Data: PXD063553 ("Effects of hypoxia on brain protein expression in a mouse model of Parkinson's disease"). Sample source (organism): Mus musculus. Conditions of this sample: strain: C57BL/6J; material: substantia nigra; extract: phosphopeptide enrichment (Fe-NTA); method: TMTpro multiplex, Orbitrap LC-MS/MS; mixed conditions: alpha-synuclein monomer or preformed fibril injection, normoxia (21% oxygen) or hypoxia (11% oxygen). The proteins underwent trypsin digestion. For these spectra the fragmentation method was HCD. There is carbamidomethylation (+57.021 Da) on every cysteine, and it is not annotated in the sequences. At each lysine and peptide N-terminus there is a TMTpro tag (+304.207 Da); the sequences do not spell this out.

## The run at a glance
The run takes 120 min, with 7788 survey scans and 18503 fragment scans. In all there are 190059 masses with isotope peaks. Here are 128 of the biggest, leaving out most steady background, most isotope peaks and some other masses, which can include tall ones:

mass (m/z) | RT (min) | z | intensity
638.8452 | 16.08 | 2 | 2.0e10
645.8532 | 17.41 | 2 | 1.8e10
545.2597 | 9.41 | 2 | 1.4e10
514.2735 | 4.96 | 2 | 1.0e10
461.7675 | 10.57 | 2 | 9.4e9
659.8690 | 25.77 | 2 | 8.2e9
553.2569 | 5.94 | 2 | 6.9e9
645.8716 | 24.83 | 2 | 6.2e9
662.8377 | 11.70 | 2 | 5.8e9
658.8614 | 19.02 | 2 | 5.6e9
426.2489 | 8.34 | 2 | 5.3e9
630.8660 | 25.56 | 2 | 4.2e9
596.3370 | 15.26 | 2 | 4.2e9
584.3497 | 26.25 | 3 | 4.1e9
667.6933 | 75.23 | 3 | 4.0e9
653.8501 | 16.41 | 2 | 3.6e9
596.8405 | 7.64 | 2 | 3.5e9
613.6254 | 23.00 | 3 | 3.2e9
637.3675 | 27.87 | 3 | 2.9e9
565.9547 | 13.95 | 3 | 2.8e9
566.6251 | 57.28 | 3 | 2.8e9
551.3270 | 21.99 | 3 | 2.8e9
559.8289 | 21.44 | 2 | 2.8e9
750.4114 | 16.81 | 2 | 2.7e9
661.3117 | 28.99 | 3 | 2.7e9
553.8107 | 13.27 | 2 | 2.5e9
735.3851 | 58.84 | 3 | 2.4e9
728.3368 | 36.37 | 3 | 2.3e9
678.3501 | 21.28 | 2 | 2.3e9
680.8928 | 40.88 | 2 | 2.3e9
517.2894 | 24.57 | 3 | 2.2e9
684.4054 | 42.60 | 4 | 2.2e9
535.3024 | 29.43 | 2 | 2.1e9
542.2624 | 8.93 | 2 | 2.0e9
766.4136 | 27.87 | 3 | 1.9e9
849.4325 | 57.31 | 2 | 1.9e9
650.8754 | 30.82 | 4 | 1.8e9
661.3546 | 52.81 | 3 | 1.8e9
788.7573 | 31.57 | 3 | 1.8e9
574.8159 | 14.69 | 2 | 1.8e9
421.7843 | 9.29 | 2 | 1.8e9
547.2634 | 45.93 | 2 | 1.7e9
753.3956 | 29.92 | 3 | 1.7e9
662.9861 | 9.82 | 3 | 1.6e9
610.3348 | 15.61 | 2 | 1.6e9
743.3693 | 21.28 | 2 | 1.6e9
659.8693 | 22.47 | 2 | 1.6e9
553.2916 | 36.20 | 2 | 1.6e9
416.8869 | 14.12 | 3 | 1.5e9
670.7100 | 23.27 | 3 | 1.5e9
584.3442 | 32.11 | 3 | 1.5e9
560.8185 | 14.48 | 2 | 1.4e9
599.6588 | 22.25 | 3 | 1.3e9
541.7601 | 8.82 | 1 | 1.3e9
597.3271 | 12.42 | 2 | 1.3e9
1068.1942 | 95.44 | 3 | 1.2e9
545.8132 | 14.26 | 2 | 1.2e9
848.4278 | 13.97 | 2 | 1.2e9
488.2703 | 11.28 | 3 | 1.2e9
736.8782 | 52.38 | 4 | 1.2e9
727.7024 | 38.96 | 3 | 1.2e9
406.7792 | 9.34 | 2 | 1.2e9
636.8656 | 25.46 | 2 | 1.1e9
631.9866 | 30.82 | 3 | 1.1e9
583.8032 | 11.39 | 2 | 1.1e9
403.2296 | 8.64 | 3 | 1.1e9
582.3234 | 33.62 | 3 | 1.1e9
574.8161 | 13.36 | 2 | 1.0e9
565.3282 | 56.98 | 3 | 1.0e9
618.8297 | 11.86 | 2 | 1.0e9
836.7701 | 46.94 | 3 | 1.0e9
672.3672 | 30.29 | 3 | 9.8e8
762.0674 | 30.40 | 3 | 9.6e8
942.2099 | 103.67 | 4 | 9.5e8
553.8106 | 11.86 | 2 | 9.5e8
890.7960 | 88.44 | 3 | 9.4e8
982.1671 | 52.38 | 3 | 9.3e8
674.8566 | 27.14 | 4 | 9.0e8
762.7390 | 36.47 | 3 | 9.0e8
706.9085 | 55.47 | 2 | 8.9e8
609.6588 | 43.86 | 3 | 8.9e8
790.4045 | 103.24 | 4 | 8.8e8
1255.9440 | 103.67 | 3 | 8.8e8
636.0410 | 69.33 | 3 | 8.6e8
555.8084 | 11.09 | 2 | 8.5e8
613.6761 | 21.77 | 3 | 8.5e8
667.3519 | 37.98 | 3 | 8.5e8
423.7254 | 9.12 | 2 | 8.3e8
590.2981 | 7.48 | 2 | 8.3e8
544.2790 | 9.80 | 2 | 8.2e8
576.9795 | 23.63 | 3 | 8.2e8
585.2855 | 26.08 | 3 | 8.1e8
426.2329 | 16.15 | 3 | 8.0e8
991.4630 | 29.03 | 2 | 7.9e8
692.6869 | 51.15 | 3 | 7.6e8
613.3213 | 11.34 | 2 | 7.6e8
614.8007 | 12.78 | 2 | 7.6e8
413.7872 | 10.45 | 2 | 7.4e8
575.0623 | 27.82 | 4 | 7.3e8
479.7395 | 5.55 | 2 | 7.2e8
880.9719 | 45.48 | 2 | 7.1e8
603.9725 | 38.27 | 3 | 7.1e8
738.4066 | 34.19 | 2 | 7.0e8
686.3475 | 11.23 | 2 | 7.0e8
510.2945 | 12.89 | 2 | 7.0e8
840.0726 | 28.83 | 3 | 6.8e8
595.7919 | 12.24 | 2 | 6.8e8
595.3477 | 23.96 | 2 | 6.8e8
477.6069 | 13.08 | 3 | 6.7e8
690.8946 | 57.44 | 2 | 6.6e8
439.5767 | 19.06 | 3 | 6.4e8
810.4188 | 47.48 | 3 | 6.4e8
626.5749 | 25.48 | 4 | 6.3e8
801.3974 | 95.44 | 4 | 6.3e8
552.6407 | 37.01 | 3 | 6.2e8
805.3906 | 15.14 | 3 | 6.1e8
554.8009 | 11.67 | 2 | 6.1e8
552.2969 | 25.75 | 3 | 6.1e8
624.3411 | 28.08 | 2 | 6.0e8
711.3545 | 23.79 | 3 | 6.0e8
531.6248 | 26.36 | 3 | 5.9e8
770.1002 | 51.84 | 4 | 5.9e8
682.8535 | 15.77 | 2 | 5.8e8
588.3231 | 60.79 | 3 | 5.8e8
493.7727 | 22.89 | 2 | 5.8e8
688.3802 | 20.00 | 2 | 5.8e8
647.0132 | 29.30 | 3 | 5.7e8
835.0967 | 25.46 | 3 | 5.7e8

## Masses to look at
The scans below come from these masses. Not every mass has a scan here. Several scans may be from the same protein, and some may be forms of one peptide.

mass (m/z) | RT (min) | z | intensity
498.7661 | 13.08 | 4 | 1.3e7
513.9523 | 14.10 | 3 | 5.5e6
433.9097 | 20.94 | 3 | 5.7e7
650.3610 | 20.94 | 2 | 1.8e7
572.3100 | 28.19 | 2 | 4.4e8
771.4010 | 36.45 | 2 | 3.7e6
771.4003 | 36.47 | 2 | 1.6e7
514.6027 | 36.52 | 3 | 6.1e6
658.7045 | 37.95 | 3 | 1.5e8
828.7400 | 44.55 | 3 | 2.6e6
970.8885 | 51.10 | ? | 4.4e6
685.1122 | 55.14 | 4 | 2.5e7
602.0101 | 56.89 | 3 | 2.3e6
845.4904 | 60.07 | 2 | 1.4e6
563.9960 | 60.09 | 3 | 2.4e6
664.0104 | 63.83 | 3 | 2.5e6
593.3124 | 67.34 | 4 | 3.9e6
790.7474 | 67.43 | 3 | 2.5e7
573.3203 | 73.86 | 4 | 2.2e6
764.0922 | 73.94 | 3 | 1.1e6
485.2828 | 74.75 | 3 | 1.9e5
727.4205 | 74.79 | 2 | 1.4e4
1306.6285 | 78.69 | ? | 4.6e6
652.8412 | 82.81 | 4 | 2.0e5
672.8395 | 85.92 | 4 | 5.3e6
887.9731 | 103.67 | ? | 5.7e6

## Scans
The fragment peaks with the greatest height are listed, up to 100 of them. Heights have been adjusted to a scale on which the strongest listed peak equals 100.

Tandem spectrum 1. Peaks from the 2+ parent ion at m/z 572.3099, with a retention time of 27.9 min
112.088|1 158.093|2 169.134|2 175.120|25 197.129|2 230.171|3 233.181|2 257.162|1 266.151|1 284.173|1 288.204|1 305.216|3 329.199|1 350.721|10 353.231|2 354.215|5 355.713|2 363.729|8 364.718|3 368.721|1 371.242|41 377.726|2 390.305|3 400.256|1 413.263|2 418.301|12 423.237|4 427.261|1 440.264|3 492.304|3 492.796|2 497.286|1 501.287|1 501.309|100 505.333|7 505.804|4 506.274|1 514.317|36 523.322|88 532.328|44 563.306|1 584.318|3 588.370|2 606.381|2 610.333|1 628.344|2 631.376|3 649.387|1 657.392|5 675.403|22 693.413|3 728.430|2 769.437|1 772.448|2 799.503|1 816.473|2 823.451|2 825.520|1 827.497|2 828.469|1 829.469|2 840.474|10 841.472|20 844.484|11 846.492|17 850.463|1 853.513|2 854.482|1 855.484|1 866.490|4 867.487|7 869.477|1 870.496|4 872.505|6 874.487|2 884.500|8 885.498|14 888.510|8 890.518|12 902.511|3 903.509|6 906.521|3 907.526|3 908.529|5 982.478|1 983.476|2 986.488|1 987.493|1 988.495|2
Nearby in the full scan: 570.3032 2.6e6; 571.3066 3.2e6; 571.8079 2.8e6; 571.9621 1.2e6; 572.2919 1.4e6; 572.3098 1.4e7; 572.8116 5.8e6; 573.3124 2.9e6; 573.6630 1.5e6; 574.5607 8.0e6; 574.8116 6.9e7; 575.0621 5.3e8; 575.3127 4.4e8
Sequence: LSTS[Phospho]PVR - very high
From: Band 4.1-like protein 3 (Epb41l3, Q9WV92)
Annotation:
mz,ion
112.088,imm R-NH3
158.093,y1-NH3
175.120,y1
257.162,y2-NH3
305.216,whole tag
353.231,y3-H2O
354.215,y3-NH3
371.242,y3
390.305,a1
418.301,b1
440.264,y4-H3PO4
505.333,b2
523.322,prec-H3PO4^2
563.306,prec-H2O^2
588.370,b3-H2O
606.381,b3
628.344,y6-H3PO4
675.403,b4-H3PO4

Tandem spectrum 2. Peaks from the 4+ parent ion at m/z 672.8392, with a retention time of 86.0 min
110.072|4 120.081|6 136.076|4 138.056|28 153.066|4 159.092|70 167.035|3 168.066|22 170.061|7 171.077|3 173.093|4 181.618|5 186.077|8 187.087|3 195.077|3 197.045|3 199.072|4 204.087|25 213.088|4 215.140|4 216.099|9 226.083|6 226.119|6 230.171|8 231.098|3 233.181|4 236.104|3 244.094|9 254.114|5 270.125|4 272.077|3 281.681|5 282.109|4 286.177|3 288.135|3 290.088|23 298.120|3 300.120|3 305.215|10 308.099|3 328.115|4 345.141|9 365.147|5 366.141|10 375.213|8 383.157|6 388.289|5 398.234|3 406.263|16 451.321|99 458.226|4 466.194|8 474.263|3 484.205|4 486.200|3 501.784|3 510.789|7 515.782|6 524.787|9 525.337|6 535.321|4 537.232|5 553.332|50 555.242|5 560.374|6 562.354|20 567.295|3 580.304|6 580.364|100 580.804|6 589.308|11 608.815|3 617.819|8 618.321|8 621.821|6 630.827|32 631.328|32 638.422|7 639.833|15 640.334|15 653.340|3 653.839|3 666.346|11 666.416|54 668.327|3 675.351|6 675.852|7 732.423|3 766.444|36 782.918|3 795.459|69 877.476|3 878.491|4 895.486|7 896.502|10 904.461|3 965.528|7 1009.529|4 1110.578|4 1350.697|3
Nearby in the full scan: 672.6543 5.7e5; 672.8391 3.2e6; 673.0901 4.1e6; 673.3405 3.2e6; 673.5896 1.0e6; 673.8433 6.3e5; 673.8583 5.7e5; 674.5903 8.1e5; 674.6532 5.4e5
Sequence: TFLETS[Phospho]TETALTNEWEK - moderate / TFLETST[Phospho]ETALTNEWEK - very low / TFLETSTET[Phospho]ALTNEWEK - very low
The peaks do not settle the modification site.
From: Band 4.1-like protein 3 (Epb41l3, Q9WV92)
Annotation (best match):
mz,ion
120.081,imm F
159.092,imm W
173.093,internal-TA
213.088,internal-ET-H2O
215.140,internal-LT
216.099,internal-TN
226.083,internal-NE-H2O
231.098,internal-ET
244.094,internal-NE
281.681,y2-H2O^2
286.177,internal-TAL
305.215,whole tag
345.141,internal-TNE
375.213,y3-NH3^2
406.263,b1
451.321,y1
458.226,internal-LTNE
525.337,a2
535.321,b2-H2O
553.332,b2
562.354,y2-H2O
580.364,y2
638.422,a3
666.416,b3
766.444,y3
795.459,b4
877.476,y4-H2O
878.491,b5-H2O
895.486,y4
896.502,b5
965.528,b6-H3PO4
1009.529,y5
1110.578,y6

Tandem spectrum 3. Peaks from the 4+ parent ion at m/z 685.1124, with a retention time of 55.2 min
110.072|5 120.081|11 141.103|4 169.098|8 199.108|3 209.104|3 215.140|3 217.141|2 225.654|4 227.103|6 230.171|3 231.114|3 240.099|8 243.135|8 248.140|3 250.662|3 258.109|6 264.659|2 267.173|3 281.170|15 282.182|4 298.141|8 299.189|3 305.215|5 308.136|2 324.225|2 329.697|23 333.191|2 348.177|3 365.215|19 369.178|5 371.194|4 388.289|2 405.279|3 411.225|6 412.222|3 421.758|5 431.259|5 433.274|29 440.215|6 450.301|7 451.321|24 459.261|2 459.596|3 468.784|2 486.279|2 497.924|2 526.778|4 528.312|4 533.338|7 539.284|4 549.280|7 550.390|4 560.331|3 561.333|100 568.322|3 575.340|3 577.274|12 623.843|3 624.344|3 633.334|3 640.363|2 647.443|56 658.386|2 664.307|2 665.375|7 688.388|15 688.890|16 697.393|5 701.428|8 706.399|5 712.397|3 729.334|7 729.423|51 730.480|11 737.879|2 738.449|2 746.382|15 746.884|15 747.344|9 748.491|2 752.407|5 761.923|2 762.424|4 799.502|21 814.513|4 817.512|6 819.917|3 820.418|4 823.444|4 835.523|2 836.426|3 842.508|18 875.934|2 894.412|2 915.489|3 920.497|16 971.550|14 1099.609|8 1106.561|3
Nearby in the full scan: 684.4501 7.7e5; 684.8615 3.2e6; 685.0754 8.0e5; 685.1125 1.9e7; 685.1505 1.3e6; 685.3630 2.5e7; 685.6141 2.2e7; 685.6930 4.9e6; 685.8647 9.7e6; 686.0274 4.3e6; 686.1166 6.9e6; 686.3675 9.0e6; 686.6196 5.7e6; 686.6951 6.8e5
Sequence: QQPALEQFPEAAAHS[Phospho]TPVK - low / QQPALEQFPEAAAHST[Phospho]PVK - very low
The peaks do not settle the modification site.
From: Band 4.1-like protein 3 (Epb41l3, Q9WV92)
Annotation (best match):
mz,ion
110.072,imm H
120.081,imm F
141.103,internal-PA-CO
169.098,internal-PA
199.108,internal-TP
209.104,internal-AH
215.140,internal-LE-CO
227.103,internal-PE
240.099,internal-EQ-H2O
243.135,internal-LE
258.109,internal-EQ
282.182,internal-PAL
298.141,internal-PEA
305.215,whole tag
324.225,y3^2
369.178,internal-PEAA
371.194,internal-LEQ
405.279,a1
411.225,internal-PALE
433.274,b1
440.215,internal-PEAAA
451.321,y1
497.924,y11^3
526.778,y6^2
533.338,a2
539.284,internal-PALEQ
550.390,y2
561.333,b2
577.274,internal-PEAAAH
633.334,y9^2
647.443,y3
658.386,b3
697.393,y11-H3PO4^2
701.428,a4
712.397,b4-NH3
729.423,b4
730.480,y4-H2O
746.382,y11^2
746.884,y11^2 iso1
748.491,y4
814.513,a5
817.512,y5-H3PO4
819.917,y12^2
820.418,y12^2 iso1
842.508,b5
915.489,y5
971.550,b6
1099.609,b7
1106.561,y7-NH3

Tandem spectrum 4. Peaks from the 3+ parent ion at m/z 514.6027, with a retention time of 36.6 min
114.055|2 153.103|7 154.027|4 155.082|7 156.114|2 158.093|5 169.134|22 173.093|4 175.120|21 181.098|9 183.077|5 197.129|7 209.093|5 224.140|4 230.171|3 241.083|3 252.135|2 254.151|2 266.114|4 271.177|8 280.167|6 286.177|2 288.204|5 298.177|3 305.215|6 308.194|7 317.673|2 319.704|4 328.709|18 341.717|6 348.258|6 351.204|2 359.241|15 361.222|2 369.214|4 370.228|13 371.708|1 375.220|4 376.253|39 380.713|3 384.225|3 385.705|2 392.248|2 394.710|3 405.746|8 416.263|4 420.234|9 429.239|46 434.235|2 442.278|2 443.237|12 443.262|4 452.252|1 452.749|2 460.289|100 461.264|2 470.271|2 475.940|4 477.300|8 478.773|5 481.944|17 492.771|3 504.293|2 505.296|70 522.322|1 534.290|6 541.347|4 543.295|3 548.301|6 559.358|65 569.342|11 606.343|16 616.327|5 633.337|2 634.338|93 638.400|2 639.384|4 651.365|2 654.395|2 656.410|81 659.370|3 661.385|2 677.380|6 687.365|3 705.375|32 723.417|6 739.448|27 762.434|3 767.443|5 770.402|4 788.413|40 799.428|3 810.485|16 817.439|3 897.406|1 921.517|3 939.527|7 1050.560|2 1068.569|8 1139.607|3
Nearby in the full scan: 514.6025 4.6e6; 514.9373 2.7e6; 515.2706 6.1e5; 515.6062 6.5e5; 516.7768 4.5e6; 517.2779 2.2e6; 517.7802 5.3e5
Sequence: AEEAT[Phospho]PVTALR - very high
From: Band 4.1-like protein 3 (Epb41l3, Q9WV92)
Annotation:
mz,ion
155.082,internal-TA-H2O
158.093,y1-NH3
169.134,internal-PV-CO
173.093,internal-TA
175.120,y1
197.129,internal-PV
271.177,y2-NH3
280.167,internal-PVT-H2O
286.177,internal-TAL
288.204,y2
298.177,internal-PVT
305.215,whole tag
319.704,y6-H2O^2
328.709,y6^2
348.258,a1
359.241,y3
369.214,internal-PVTA
370.228,y7-H3PO4^2
376.253,b1
405.746,y8-H3PO4^2
442.278,y4-H2O
443.262,y4-NH3
460.289,y4
470.271,y9-H3PO4^2
477.300,a2
481.944,prec-H3PO4^3
505.296,b2
541.347,y5-H2O
559.358,y5
606.343,a3
616.327,b3-H2O
634.338,b3
638.400,y6-H2O
639.384,y6-NH3
656.410,y6
677.380,a4
687.365,b4-H2O
705.375,b4
739.448,y7-H3PO4
788.413,b5-H3PO4
810.485,y8-H3PO4
939.527,y9-H3PO4
1068.569,y10-H3PO4

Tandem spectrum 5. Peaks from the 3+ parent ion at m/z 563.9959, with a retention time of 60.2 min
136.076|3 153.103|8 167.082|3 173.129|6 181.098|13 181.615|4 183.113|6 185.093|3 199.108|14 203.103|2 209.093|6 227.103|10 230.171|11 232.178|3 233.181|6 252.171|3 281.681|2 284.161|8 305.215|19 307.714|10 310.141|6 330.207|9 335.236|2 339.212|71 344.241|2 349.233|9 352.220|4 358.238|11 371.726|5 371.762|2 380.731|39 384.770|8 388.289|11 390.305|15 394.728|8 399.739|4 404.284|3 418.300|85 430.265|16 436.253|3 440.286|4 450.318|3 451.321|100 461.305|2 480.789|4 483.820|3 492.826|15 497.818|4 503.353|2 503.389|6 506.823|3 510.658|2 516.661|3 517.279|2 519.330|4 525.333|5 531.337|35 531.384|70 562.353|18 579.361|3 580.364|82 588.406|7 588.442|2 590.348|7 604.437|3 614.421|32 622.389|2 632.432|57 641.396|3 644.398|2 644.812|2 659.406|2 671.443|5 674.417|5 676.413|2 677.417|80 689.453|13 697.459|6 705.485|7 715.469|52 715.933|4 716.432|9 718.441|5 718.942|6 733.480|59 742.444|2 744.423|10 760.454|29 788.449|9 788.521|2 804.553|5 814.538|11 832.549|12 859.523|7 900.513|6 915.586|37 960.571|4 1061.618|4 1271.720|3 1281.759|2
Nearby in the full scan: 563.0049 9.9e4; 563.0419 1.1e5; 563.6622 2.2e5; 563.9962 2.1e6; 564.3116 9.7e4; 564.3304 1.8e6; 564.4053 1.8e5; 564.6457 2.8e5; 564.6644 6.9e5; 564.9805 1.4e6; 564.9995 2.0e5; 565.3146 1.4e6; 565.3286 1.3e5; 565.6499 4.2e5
Sequence: LITTVT[Phospho]PEK - very high
From: Band 4.1-like protein 3 (Epb41l3, Q9WV92)
Annotation:
mz,ion
185.093,internal-TT-H2O
199.108,internal-PE-CO
203.103,internal-TT
209.093,internal-PE-H2O
227.103,internal-PE
281.681,y2-H2O^2
305.215,whole tag
330.207,y3-H2O^2
339.212,y3^2
380.731,y4-H3PO4^2
390.305,a1
418.300,b1
430.265,y5-H3PO4^2
451.321,y1
480.789,y6-H3PO4^2
503.389,a2
531.337,prec-H3PO4^3
531.384,b2
562.353,y2-H2O
580.364,y2
604.437,a3
614.421,b3-H2O
632.432,b3
659.406,y3-H2O
677.417,y3
705.485,a4
715.469,b4-H2O
733.480,b4
760.454,y4-H3PO4
804.553,a5
814.538,b5-H2O
832.549,b5
859.523,y5-H3PO4
915.586,b6-H3PO4
960.571,y6-H3PO4
1061.618,y7-H3PO4

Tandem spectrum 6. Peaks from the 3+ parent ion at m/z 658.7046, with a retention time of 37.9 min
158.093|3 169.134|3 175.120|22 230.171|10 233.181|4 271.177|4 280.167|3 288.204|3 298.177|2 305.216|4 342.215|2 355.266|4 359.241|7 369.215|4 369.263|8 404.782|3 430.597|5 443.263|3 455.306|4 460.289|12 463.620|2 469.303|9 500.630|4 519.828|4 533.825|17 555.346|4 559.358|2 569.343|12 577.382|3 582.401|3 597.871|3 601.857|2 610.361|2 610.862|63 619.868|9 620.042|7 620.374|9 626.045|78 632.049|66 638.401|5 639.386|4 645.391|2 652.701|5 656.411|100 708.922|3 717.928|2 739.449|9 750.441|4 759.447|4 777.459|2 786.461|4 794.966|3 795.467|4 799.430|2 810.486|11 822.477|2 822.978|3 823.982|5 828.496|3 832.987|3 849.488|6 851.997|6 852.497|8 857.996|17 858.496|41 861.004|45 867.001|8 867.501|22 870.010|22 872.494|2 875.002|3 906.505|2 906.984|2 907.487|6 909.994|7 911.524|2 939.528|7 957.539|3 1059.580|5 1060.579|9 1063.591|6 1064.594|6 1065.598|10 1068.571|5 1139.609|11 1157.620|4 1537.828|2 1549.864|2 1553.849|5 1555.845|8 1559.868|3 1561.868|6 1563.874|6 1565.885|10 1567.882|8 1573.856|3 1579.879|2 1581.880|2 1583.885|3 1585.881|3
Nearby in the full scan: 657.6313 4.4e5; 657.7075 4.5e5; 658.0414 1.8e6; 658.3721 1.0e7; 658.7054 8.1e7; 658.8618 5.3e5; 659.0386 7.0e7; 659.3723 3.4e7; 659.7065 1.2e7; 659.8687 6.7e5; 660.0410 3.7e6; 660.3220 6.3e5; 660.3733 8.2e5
Compared with scan 4, the neutral mass is about 432.31 Da heavier. Recurring here: that scan's y1, y2, y3, y4, y5 and y6.
Sequence: KAEEAT[Phospho]PVTALR - very high
From: Band 4.1-like protein 3 (Epb41l3, Q9WV92)
Annotation:
mz,ion
158.093,y1-NH3
175.120,y1
271.177,y2-NH3
280.167,internal-PVT-H2O
288.204,y2
298.177,internal-PVT
305.216,whole tag
342.215,y3-NH3
359.241,y3
369.215,internal-PVTA
369.263,b1^2
404.782,b2^2
443.263,y4-NH3
460.289,y4
469.303,b3^2
533.825,b4^2
559.358,y5
569.343,b5^2
610.862,b6-H3PO4^2
626.045,prec-H3PO4^3
638.401,y6-H2O
639.386,y6-NH3
652.701,prec-H2O^3
656.411,y6
708.922,b8-H3PO4^2
739.449,y7-H3PO4
759.447,b9-H3PO4^2
794.966,b10-H3PO4^2
795.467,b10-H3PO4^2 iso1
799.430,b9-H2O^2
810.486,y8-H3PO4
939.528,y9-H3PO4
1068.571,y10-H3PO4
1139.609,y11-H3PO4

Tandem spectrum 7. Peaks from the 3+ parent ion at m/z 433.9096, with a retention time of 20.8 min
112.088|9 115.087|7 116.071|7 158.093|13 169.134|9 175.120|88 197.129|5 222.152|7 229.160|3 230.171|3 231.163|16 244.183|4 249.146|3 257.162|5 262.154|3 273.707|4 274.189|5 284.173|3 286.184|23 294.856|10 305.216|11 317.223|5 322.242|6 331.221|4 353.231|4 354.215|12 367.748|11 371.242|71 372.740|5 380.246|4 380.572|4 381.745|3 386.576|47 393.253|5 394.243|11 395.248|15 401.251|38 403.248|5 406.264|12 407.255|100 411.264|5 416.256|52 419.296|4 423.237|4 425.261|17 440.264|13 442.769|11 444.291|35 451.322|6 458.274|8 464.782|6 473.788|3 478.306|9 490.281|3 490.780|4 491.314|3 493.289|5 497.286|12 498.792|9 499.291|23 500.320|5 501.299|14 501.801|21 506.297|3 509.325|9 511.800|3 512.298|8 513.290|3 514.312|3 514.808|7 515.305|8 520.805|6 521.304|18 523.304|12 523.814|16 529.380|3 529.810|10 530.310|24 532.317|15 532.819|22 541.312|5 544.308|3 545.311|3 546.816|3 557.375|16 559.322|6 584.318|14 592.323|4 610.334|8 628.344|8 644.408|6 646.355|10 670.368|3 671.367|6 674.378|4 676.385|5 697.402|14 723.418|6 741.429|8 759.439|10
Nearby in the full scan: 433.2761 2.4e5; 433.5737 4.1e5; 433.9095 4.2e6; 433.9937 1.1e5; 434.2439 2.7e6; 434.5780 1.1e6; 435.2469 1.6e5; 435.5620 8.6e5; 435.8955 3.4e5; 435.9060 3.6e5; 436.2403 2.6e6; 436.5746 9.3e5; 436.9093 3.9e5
Sequence: RLSTS[Phospho]PVR - moderate / RLST[Phospho]SPVR - very low
The peaks do not settle the modification site.
From: Band 4.1-like protein 3 (Epb41l3, Q9WV92)
Annotation (best match):
mz,ion
112.088,imm R-NH3
158.093,y1-NH3
175.120,y1
231.163,b1^2
257.162,y2-NH3
274.189,y2
305.216,whole tag
331.221,b3^2
353.231,y3-H2O
354.215,y3-NH3
371.242,y3
372.740,b4-H2O^2
381.745,b4^2
401.251,prec-H3PO4^3
416.256,b5-H3PO4^2
440.264,y4-H3PO4
464.782,b6-H3PO4^2
514.312,b7-H3PO4^2
541.312,y5-H3PO4
557.375,b2-NH3
628.344,y6-H3PO4
644.408,b3-NH3
741.429,y7-H3PO4

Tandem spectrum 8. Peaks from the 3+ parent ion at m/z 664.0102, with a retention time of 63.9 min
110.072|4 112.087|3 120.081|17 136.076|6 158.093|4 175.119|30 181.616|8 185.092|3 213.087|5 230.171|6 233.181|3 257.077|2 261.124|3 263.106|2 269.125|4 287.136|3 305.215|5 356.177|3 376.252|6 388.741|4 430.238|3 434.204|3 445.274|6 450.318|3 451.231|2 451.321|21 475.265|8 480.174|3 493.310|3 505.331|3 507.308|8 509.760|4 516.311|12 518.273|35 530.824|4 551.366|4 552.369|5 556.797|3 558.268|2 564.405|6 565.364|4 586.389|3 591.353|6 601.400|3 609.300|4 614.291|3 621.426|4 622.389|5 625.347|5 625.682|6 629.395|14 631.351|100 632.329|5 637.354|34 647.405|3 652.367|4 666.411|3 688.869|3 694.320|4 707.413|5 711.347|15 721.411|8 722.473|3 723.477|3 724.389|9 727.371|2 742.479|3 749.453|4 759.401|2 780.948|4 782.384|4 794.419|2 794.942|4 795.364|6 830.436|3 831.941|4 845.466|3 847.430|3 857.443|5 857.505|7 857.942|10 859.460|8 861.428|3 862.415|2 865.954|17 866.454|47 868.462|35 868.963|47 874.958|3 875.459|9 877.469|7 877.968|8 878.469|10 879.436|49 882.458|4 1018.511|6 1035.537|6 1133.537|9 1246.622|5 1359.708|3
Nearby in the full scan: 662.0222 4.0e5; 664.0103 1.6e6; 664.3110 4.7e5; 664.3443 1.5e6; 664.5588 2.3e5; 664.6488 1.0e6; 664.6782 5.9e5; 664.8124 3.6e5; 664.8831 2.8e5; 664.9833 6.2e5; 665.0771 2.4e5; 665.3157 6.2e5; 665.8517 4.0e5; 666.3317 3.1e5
Sequence: AS[Phospho]ALIDRPAPYFER - very high
From: Band 4.1-like protein 3 (Epb41l3, Q9WV92)
Annotation:
mz,ion
112.087,imm R-NH3
120.081,imm F
136.076,imm Y
158.093,y1-NH3
175.119,y1
261.124,internal-PY
287.136,y2-NH3
305.215,whole tag
356.177,y5^2
376.252,b1
434.204,y3-NH3
445.274,b2-H3PO4
451.231,y3
507.308,b7-H3PO4^2
509.760,y8-NH3^2
516.311,b3-H3PO4
518.273,y8^2
591.353,b9-H3PO4^2
614.291,b3
629.395,b4-H3PO4
631.351,prec-H3PO4^3
632.329,y10^2
688.869,b10^2
694.320,y5-NH3
711.347,y5
721.411,b11-H3PO4^2
724.389,y12^2
727.371,b4
742.479,b5-H3PO4
782.384,y6
794.942,b12-H3PO4^2
857.505,b6-H3PO4
859.460,b13-H3PO4^2
861.428,y7-H2O
862.415,y7-NH3
879.436,y7
1018.511,y8-NH3
1035.537,y8
1133.537,y9-NH3
1246.622,y10-NH3
1359.708,b10-NH3

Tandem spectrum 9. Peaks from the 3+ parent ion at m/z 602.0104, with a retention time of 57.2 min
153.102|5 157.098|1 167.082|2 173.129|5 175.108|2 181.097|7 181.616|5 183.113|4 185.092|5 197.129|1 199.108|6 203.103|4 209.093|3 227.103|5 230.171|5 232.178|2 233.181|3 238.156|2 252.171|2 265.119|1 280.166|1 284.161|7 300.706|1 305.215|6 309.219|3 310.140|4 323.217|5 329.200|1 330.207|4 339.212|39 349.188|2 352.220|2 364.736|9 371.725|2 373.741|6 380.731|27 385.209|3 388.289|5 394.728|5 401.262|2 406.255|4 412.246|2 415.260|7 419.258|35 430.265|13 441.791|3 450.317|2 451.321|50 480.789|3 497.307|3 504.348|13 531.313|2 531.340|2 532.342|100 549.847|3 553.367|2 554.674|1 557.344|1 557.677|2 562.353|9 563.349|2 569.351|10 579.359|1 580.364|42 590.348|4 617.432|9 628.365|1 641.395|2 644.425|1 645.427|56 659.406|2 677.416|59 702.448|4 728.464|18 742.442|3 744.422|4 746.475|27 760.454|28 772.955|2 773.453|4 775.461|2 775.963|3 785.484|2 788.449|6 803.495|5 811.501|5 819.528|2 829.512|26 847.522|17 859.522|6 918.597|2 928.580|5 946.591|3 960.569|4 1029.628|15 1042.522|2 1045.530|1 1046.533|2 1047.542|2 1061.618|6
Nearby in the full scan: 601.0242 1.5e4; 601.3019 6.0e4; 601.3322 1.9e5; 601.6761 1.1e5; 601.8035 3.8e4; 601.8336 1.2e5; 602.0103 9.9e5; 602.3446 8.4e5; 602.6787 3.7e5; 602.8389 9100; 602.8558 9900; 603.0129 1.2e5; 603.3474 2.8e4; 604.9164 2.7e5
Against scan 5, this peptide measures about 114.04 Da heavier. Shared peaks include scan 5's y1, y2, y3 and y3^2. Moved by the same mass: that scan's b1 to 532.342 (b2 here), b2 to 645.427 (b3 here), b3 to 746.475 (b4 here), b4 to 847.522 (b5 here), b5 to 946.591 (b6 here).
Sequence: NLITTVT[Phospho]PEK - very high
From: Band 4.1-like protein 3 (Epb41l3, Q9WV92)
Annotation:
mz,ion
175.108,internal-TT-CO
185.092,internal-TT-H2O
199.108,internal-PE-CO
203.103,internal-TT
209.093,internal-PE-H2O
227.103,internal-PE
305.215,whole tag
330.207,y3-H2O^2
339.212,y3^2
380.731,y4-H3PO4^2
419.258,b1
430.265,y5-H3PO4^2
451.321,y1
480.789,y6-H3PO4^2
504.348,a2
531.313,y7-H3PO4^2
532.342,b2
562.353,y2-H2O
569.351,prec-H3PO4^3
580.364,y2
617.432,a3
645.427,b3
659.406,y3-H2O
677.416,y3
728.464,b4-H2O
746.475,b4
760.454,y4-H3PO4
819.528,a5
829.512,b5-H2O
847.522,b5
859.522,y5-H3PO4
918.597,a6
928.580,b6-H2O
946.591,b6
960.569,y6-H3PO4
1029.628,b7-H3PO4
1061.618,y7-H3PO4

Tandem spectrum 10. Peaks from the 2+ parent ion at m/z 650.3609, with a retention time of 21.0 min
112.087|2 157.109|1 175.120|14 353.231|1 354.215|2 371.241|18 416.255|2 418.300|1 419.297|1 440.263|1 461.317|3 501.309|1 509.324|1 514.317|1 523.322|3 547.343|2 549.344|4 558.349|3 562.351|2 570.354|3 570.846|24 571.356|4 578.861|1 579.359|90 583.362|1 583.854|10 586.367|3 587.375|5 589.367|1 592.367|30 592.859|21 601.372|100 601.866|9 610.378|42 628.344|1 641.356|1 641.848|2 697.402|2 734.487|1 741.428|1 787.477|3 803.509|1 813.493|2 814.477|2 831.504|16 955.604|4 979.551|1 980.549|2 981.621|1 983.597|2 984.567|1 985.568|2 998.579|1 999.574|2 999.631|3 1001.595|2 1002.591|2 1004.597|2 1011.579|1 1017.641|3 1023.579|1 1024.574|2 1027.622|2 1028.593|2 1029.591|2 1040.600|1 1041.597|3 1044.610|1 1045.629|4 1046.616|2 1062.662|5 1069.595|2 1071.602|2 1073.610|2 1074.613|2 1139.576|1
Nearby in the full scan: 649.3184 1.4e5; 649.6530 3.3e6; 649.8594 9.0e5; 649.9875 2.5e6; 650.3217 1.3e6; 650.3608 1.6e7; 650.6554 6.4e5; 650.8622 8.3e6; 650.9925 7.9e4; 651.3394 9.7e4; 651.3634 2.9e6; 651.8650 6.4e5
Sequence: RLSTS[Phospho]PVR - very high
From: Band 4.1-like protein 3 (Epb41l3, Q9WV92)
Annotation:
mz,ion
112.087,imm R-NH3
157.109,y1-H2O
175.120,y1
353.231,y3-H2O
354.215,y3-NH3
371.241,y3
416.255,b5-H3PO4^2
440.263,y4-H3PO4
461.317,b1
514.317,b7-H3PO4^2
601.372,prec-H3PO4^2
628.344,y6-H3PO4
641.356,prec-H2O^2
641.848,prec-NH3^2
741.428,y7-H3PO4
831.504,b5-H3PO4
1027.622,b7-H3PO4

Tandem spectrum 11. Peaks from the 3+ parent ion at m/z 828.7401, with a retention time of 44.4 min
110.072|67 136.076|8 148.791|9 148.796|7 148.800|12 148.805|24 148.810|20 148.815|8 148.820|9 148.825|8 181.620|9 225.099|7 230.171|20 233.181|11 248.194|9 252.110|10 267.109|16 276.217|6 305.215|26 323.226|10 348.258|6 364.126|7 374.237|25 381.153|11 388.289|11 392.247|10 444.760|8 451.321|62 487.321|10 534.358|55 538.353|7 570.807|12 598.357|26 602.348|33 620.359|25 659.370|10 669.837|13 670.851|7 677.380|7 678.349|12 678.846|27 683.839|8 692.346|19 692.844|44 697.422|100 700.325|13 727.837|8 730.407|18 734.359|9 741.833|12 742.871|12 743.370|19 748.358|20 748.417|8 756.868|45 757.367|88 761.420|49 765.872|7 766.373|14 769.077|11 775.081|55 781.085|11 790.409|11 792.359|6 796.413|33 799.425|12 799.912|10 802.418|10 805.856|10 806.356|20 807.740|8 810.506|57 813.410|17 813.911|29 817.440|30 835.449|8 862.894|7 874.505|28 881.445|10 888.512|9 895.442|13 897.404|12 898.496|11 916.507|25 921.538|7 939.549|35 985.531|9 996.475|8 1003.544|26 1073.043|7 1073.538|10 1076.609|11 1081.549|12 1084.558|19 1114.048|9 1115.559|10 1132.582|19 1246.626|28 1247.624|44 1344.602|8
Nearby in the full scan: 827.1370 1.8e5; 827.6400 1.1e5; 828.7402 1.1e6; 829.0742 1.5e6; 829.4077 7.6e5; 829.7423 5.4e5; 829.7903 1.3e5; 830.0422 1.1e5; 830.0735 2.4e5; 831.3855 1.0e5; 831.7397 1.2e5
Sequence: S[Phospho]LDGASVSENHEIYM[Oxidation]K - low / SLDGAS[Phospho]VSENHEIYM[Oxidation]K - very low / SLDGASVS[Phospho]ENHEIYM[Oxidation]K - very low
The peaks do not settle the modification site.
From: Band 4.1-like protein 3 (Epb41l3, Q9WV92)
Annotation (best match):
mz,ion
110.072,imm H
136.076,imm Y
305.215,whole tag
381.153,internal-ENH
451.321,y1
487.321,b2-H3PO4
534.358,y2-CH4SO
570.807,y6^2
598.357,y2
602.348,b3-H3PO4
659.370,b4-H3PO4
683.839,y8-NH3^2
692.346,y8^2
697.422,y3-CH4SO
700.325,b3
730.407,b5-H3PO4
756.868,b12-H3PO4^2
761.420,y3
805.856,b12^2
810.506,y4-CH4SO
813.410,b13-H3PO4^2
813.911,b13-H3PO4^2 iso1
817.440,b6-H3PO4
874.505,y4
897.404,b6-H2O
916.507,b7-H3PO4
939.549,y5-CH4SO
985.531,y5-H2O
996.475,b7-H2O
1003.544,y5
1076.609,y6-CH4SO
1132.582,b9-H3PO4
1246.626,b10-H3PO4
1344.602,b10

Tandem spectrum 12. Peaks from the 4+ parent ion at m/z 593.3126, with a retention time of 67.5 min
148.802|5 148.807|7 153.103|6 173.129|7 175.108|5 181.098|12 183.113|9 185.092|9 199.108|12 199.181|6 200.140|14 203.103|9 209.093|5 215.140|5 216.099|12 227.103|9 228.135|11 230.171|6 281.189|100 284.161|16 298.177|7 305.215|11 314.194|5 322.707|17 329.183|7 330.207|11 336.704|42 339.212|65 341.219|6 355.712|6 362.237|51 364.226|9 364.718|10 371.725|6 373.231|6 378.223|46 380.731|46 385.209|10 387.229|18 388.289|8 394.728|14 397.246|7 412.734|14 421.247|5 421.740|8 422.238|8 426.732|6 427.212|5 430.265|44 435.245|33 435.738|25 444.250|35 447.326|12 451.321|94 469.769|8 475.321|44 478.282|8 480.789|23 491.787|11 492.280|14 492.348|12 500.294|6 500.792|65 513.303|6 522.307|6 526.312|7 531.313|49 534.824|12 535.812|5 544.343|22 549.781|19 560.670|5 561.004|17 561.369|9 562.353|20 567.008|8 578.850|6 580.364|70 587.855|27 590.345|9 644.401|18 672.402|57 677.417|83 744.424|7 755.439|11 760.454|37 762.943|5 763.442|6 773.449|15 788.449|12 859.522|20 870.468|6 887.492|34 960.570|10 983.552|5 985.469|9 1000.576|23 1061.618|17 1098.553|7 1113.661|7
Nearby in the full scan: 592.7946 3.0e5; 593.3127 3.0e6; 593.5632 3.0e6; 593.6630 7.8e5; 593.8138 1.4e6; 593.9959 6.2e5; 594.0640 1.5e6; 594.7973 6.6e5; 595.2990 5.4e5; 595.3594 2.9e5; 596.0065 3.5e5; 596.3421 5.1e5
Relative to scan 9, the neutral mass is about 566.21 Da heavier. Recurring here: scan 9's y1, y2, y3 and y3^2. Moved by the same mass: that scan's b1 to 985.469 (b6 here), b2 to 1098.553 (b7 here).
Sequence: GIS[Phospho]QTNLITTVT[Phospho]PEK - very high
From: Band 4.1-like protein 3 (Epb41l3, Q9WV92)
Annotation:
mz,ion
175.108,internal-TT-CO
185.092,internal-TT-H2O
199.108,internal-PE-CO
200.140,internal-NL-CO
203.103,internal-TT
209.093,internal-PE-H2O
215.140,internal-IT
216.099,internal-TN
227.103,internal-PE
228.135,internal-NL
305.215,whole tag
329.183,internal-TNL
330.207,y3-H2O^2
339.212,y3^2
341.219,internal-NLI
362.237,b1
380.731,y4-H3PO4^2
430.265,y5-H3PO4^2
447.326,a2
451.321,y1
475.321,b2
480.789,y6-H3PO4^2
531.313,y7-H3PO4^2
544.343,b3-H3PO4
562.353,y2-H2O
580.364,y2
587.855,y8-H3PO4^2
644.401,y9-H3PO4^2
672.402,b4-H3PO4
677.417,y3
760.454,y4-H3PO4
773.449,b5-H3PO4
859.522,y5-H3PO4
887.492,b6-H3PO4
960.570,y6-H3PO4
985.469,b6
1000.576,b7-H3PO4
1061.618,y7-H3PO4
1098.553,b7
1113.661,b8-H3PO4

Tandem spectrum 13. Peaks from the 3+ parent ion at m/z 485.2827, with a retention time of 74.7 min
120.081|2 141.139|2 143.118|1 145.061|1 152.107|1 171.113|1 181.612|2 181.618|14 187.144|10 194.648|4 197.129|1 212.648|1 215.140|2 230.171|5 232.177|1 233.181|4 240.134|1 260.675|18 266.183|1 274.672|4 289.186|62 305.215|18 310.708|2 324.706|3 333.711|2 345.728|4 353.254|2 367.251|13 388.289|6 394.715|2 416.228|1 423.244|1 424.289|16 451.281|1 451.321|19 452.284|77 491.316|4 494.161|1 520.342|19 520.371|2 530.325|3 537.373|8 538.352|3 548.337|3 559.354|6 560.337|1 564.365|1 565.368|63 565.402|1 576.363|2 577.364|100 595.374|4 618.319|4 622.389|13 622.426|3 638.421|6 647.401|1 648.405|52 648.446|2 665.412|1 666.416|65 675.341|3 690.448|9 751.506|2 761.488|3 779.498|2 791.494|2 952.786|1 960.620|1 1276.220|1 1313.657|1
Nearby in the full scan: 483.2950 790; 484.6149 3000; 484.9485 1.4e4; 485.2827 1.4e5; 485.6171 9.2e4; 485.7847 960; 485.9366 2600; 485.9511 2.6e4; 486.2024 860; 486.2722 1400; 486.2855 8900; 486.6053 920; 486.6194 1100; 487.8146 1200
Sequence: FLTLGS[Phospho]K - very high
From: Band 4.1-like protein 3 (Epb41l3, Q9WV92) (or a close relative)
Annotation:
mz,ion
120.081,imm F
143.118,internal-LG-CO
171.113,internal-LG
187.144,internal-LT-CO
197.129,internal-LT-H2O
215.140,internal-LT
260.675,y2-H3PO4^2
289.186,y3-H3PO4^2
305.215,whole tag
345.728,y4-H3PO4^2
394.715,y4^2
424.289,a1
451.321,y1
452.284,b1
520.342,y2-H3PO4
537.373,a2
565.368,b2
577.364,y3-H3PO4
618.319,y2
638.421,a3
648.405,b3-H2O
666.416,b3
675.341,y3
690.448,y4-H3PO4
751.506,a4
761.488,b4-H2O
779.498,b4
791.494,y5-H3PO4

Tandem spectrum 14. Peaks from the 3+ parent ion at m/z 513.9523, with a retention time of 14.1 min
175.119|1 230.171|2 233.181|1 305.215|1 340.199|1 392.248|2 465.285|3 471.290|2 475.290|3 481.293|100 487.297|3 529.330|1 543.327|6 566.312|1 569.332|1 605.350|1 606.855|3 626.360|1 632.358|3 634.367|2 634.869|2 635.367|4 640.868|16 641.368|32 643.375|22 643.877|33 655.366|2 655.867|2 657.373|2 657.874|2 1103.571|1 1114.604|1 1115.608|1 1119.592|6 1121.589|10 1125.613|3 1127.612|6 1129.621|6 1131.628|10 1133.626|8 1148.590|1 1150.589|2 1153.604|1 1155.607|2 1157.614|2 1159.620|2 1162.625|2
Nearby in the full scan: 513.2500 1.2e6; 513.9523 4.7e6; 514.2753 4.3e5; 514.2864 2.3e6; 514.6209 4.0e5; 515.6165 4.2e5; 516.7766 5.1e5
Sequence: SSSSKLS[Phospho]R - high
From: Band 4.1-like protein 3 (Epb41l3, Q9WV92)
Annotation:
mz,ion
175.119,y1
305.215,whole tag
392.248,b1
481.293,prec-H3PO4^3
543.327,b5^2
566.312,b3

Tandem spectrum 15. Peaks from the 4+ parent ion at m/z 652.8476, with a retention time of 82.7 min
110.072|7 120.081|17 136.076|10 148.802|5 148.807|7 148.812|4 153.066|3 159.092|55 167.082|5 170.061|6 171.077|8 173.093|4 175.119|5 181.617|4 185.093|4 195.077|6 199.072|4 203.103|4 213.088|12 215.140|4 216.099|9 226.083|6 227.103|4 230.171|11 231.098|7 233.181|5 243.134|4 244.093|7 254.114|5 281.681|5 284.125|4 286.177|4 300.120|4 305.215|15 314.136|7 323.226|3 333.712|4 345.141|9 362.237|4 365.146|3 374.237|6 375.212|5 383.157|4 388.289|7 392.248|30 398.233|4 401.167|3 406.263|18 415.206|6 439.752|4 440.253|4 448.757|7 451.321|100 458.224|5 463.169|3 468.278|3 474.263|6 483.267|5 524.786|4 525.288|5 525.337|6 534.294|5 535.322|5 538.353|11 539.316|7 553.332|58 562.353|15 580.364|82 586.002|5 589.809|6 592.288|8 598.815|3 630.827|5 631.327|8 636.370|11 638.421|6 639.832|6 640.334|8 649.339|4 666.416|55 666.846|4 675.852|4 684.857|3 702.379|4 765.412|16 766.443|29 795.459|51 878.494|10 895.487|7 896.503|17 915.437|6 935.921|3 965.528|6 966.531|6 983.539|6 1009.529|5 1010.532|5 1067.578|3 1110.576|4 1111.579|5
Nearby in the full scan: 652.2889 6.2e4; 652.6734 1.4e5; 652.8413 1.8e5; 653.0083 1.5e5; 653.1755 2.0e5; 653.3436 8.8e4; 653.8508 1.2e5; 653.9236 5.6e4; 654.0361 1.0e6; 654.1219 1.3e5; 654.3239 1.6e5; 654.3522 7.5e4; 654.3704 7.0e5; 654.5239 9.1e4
Sequence: TFLETSTETALTNEWEK - very high
From: Band 4.1-like protein 3 (Epb41l3, Q9WV92)
Annotation:
mz,ion
120.081,imm F
159.092,imm W
173.093,internal-TA
203.103,internal-ET-CO
213.088,internal-ET-H2O
215.140,internal-LT
216.099,internal-TN
226.083,internal-NE-H2O
231.098,internal-ET
243.134,internal-LE
244.093,internal-NE
281.681,y2-H2O^2
286.177,internal-TAL
305.215,whole tag
345.141,internal-TNE
375.212,y3-NH3^2
406.263,b1
451.321,y1
458.224,internal-LTNE
525.337,a2
535.322,b2-H2O
553.332,b2
562.353,y2-H2O
580.364,y2
638.421,a3
666.416,b3
766.443,y3
795.459,b4
878.494,b5-H2O
895.487,y4
896.503,b5
965.528,b6-H2O
966.531,b6-H2O iso1
983.539,b6
1009.529,y5
1010.532,y5 iso1
1110.576,y6
1111.579,y6 iso1

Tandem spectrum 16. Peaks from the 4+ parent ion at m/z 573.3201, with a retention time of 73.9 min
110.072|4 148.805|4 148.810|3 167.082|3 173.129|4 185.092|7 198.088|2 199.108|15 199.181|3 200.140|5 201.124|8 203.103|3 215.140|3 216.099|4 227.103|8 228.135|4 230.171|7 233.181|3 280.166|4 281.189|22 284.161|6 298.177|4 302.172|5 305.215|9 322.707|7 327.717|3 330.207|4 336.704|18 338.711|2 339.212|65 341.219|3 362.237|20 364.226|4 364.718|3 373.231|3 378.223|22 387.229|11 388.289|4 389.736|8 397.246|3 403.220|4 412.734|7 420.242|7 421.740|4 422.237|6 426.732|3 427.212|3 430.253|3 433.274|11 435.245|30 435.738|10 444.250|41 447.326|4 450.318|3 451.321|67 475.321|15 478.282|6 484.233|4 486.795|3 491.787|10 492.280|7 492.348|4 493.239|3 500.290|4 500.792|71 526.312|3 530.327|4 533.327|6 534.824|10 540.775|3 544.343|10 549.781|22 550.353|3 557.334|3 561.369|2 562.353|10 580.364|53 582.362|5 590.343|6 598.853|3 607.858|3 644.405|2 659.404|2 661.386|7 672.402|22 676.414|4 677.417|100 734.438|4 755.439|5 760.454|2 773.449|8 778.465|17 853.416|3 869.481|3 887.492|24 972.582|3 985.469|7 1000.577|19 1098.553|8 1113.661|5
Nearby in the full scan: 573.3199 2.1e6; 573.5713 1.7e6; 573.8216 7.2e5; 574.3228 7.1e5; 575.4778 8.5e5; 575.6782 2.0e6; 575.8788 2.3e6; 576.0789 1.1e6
Against scan 12, this peptide measures about 79.97 Da lighter. Recurring here: that scan's b1, b2, b6, b7, y1, y2, y3 and y3^2.
Sequence: GIS[Phospho]QTNLITTVTPEK - very high
From: Band 4.1-like protein 3 (Epb41l3, Q9WV92)
Annotation:
mz,ion
173.129,internal-TV-CO
185.092,internal-TT-H2O
198.088,internal-TN-H2O
199.108,internal-TP
200.140,internal-NL-CO
201.124,internal-TV
203.103,internal-TT
215.140,internal-IT
216.099,internal-TN
227.103,internal-PE
228.135,internal-NL
280.166,internal-VTP-H2O
284.161,internal-TTV-H2O
298.177,internal-VTP
302.172,internal-TTV
305.215,whole tag
330.207,y3-H2O^2
339.212,y3^2
341.219,internal-NLI
362.237,b1
389.736,y4^2
403.220,internal-TTVT
447.326,a2
451.321,y1
475.321,b2
544.343,b3-H3PO4
562.353,y2-H2O
580.364,y2
659.404,y3-H2O
672.402,b4-H3PO4
677.417,y3
760.454,y4-H2O
773.449,b5-H3PO4
778.465,y4
853.416,b5-H2O
887.492,b6-H3PO4
985.469,b6
1000.577,b7-H3PO4
1098.553,b7
1113.661,b8-H3PO4

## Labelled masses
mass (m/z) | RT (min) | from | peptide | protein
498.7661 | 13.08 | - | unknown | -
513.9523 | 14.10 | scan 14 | SSSSKLS[Phospho]R | Epb41l3
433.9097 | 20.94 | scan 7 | RLSTS[Phospho]PVR (site uncertain) | Epb41l3
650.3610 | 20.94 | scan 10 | RLSTS[Phospho]PVR | Epb41l3
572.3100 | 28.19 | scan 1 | LSTS[Phospho]PVR | Epb41l3
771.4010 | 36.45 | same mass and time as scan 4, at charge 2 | AEEAT[Phospho]PVTALR | Epb41l3
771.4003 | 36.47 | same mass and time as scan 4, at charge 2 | AEEAT[Phospho]PVTALR | Epb41l3
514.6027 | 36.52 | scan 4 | AEEAT[Phospho]PVTALR | Epb41l3
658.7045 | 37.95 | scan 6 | KAEEAT[Phospho]PVTALR | Epb41l3
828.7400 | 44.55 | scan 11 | S[Phospho]LDGASVSENHEIYM[Oxidation]K (site uncertain) | Epb41l3
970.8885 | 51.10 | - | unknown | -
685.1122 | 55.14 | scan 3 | QQPALEQFPEAAAHS[Phospho]TPVK (site uncertain) | Epb41l3
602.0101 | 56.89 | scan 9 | NLITTVT[Phospho]PEK | Epb41l3
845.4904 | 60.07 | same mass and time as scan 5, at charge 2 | LITTVT[Phospho]PEK | Epb41l3
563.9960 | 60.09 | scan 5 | LITTVT[Phospho]PEK | Epb41l3
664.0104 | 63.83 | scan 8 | AS[Phospho]ALIDRPAPYFER | Epb41l3
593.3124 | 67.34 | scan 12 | GIS[Phospho]QTNLITTVT[Phospho]PEK | Epb41l3
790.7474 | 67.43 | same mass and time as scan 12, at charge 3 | GIS[Phospho]QTNLITTVT[Phospho]PEK | Epb41l3
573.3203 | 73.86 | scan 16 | GIS[Phospho]QTNLITTVTPEK | Epb41l3
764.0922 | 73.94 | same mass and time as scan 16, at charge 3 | GIS[Phospho]QTNLITTVTPEK | Epb41l3
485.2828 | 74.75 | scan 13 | FLTLGS[Phospho]K | Epb41l3 (or a close relative)
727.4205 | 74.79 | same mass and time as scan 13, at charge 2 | FLTLGS[Phospho]K | Epb41l3 (or a close relative)
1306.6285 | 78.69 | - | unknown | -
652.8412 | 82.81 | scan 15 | TFLETSTETALTNEWEK | Epb41l3
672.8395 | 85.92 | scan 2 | TFLETS[Phospho]TETALTNEWEK (site uncertain) | Epb41l3
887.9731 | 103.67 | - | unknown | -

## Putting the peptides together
- Scans 1, 2, 3, 4, 5, 6, 7, 8, 9, 10, 11, 12, 13, 14, 15 and 16: 13 peptides of Band 4.1-like protein 3 (Epb41l3, Q9WV92). These scans cover residues 49-67, 99-106, 407-413, 427-440, 451-466, 484-498, 513-524 and 580-604 of its 929 residues. 1 of the peptides could also come from a close relative.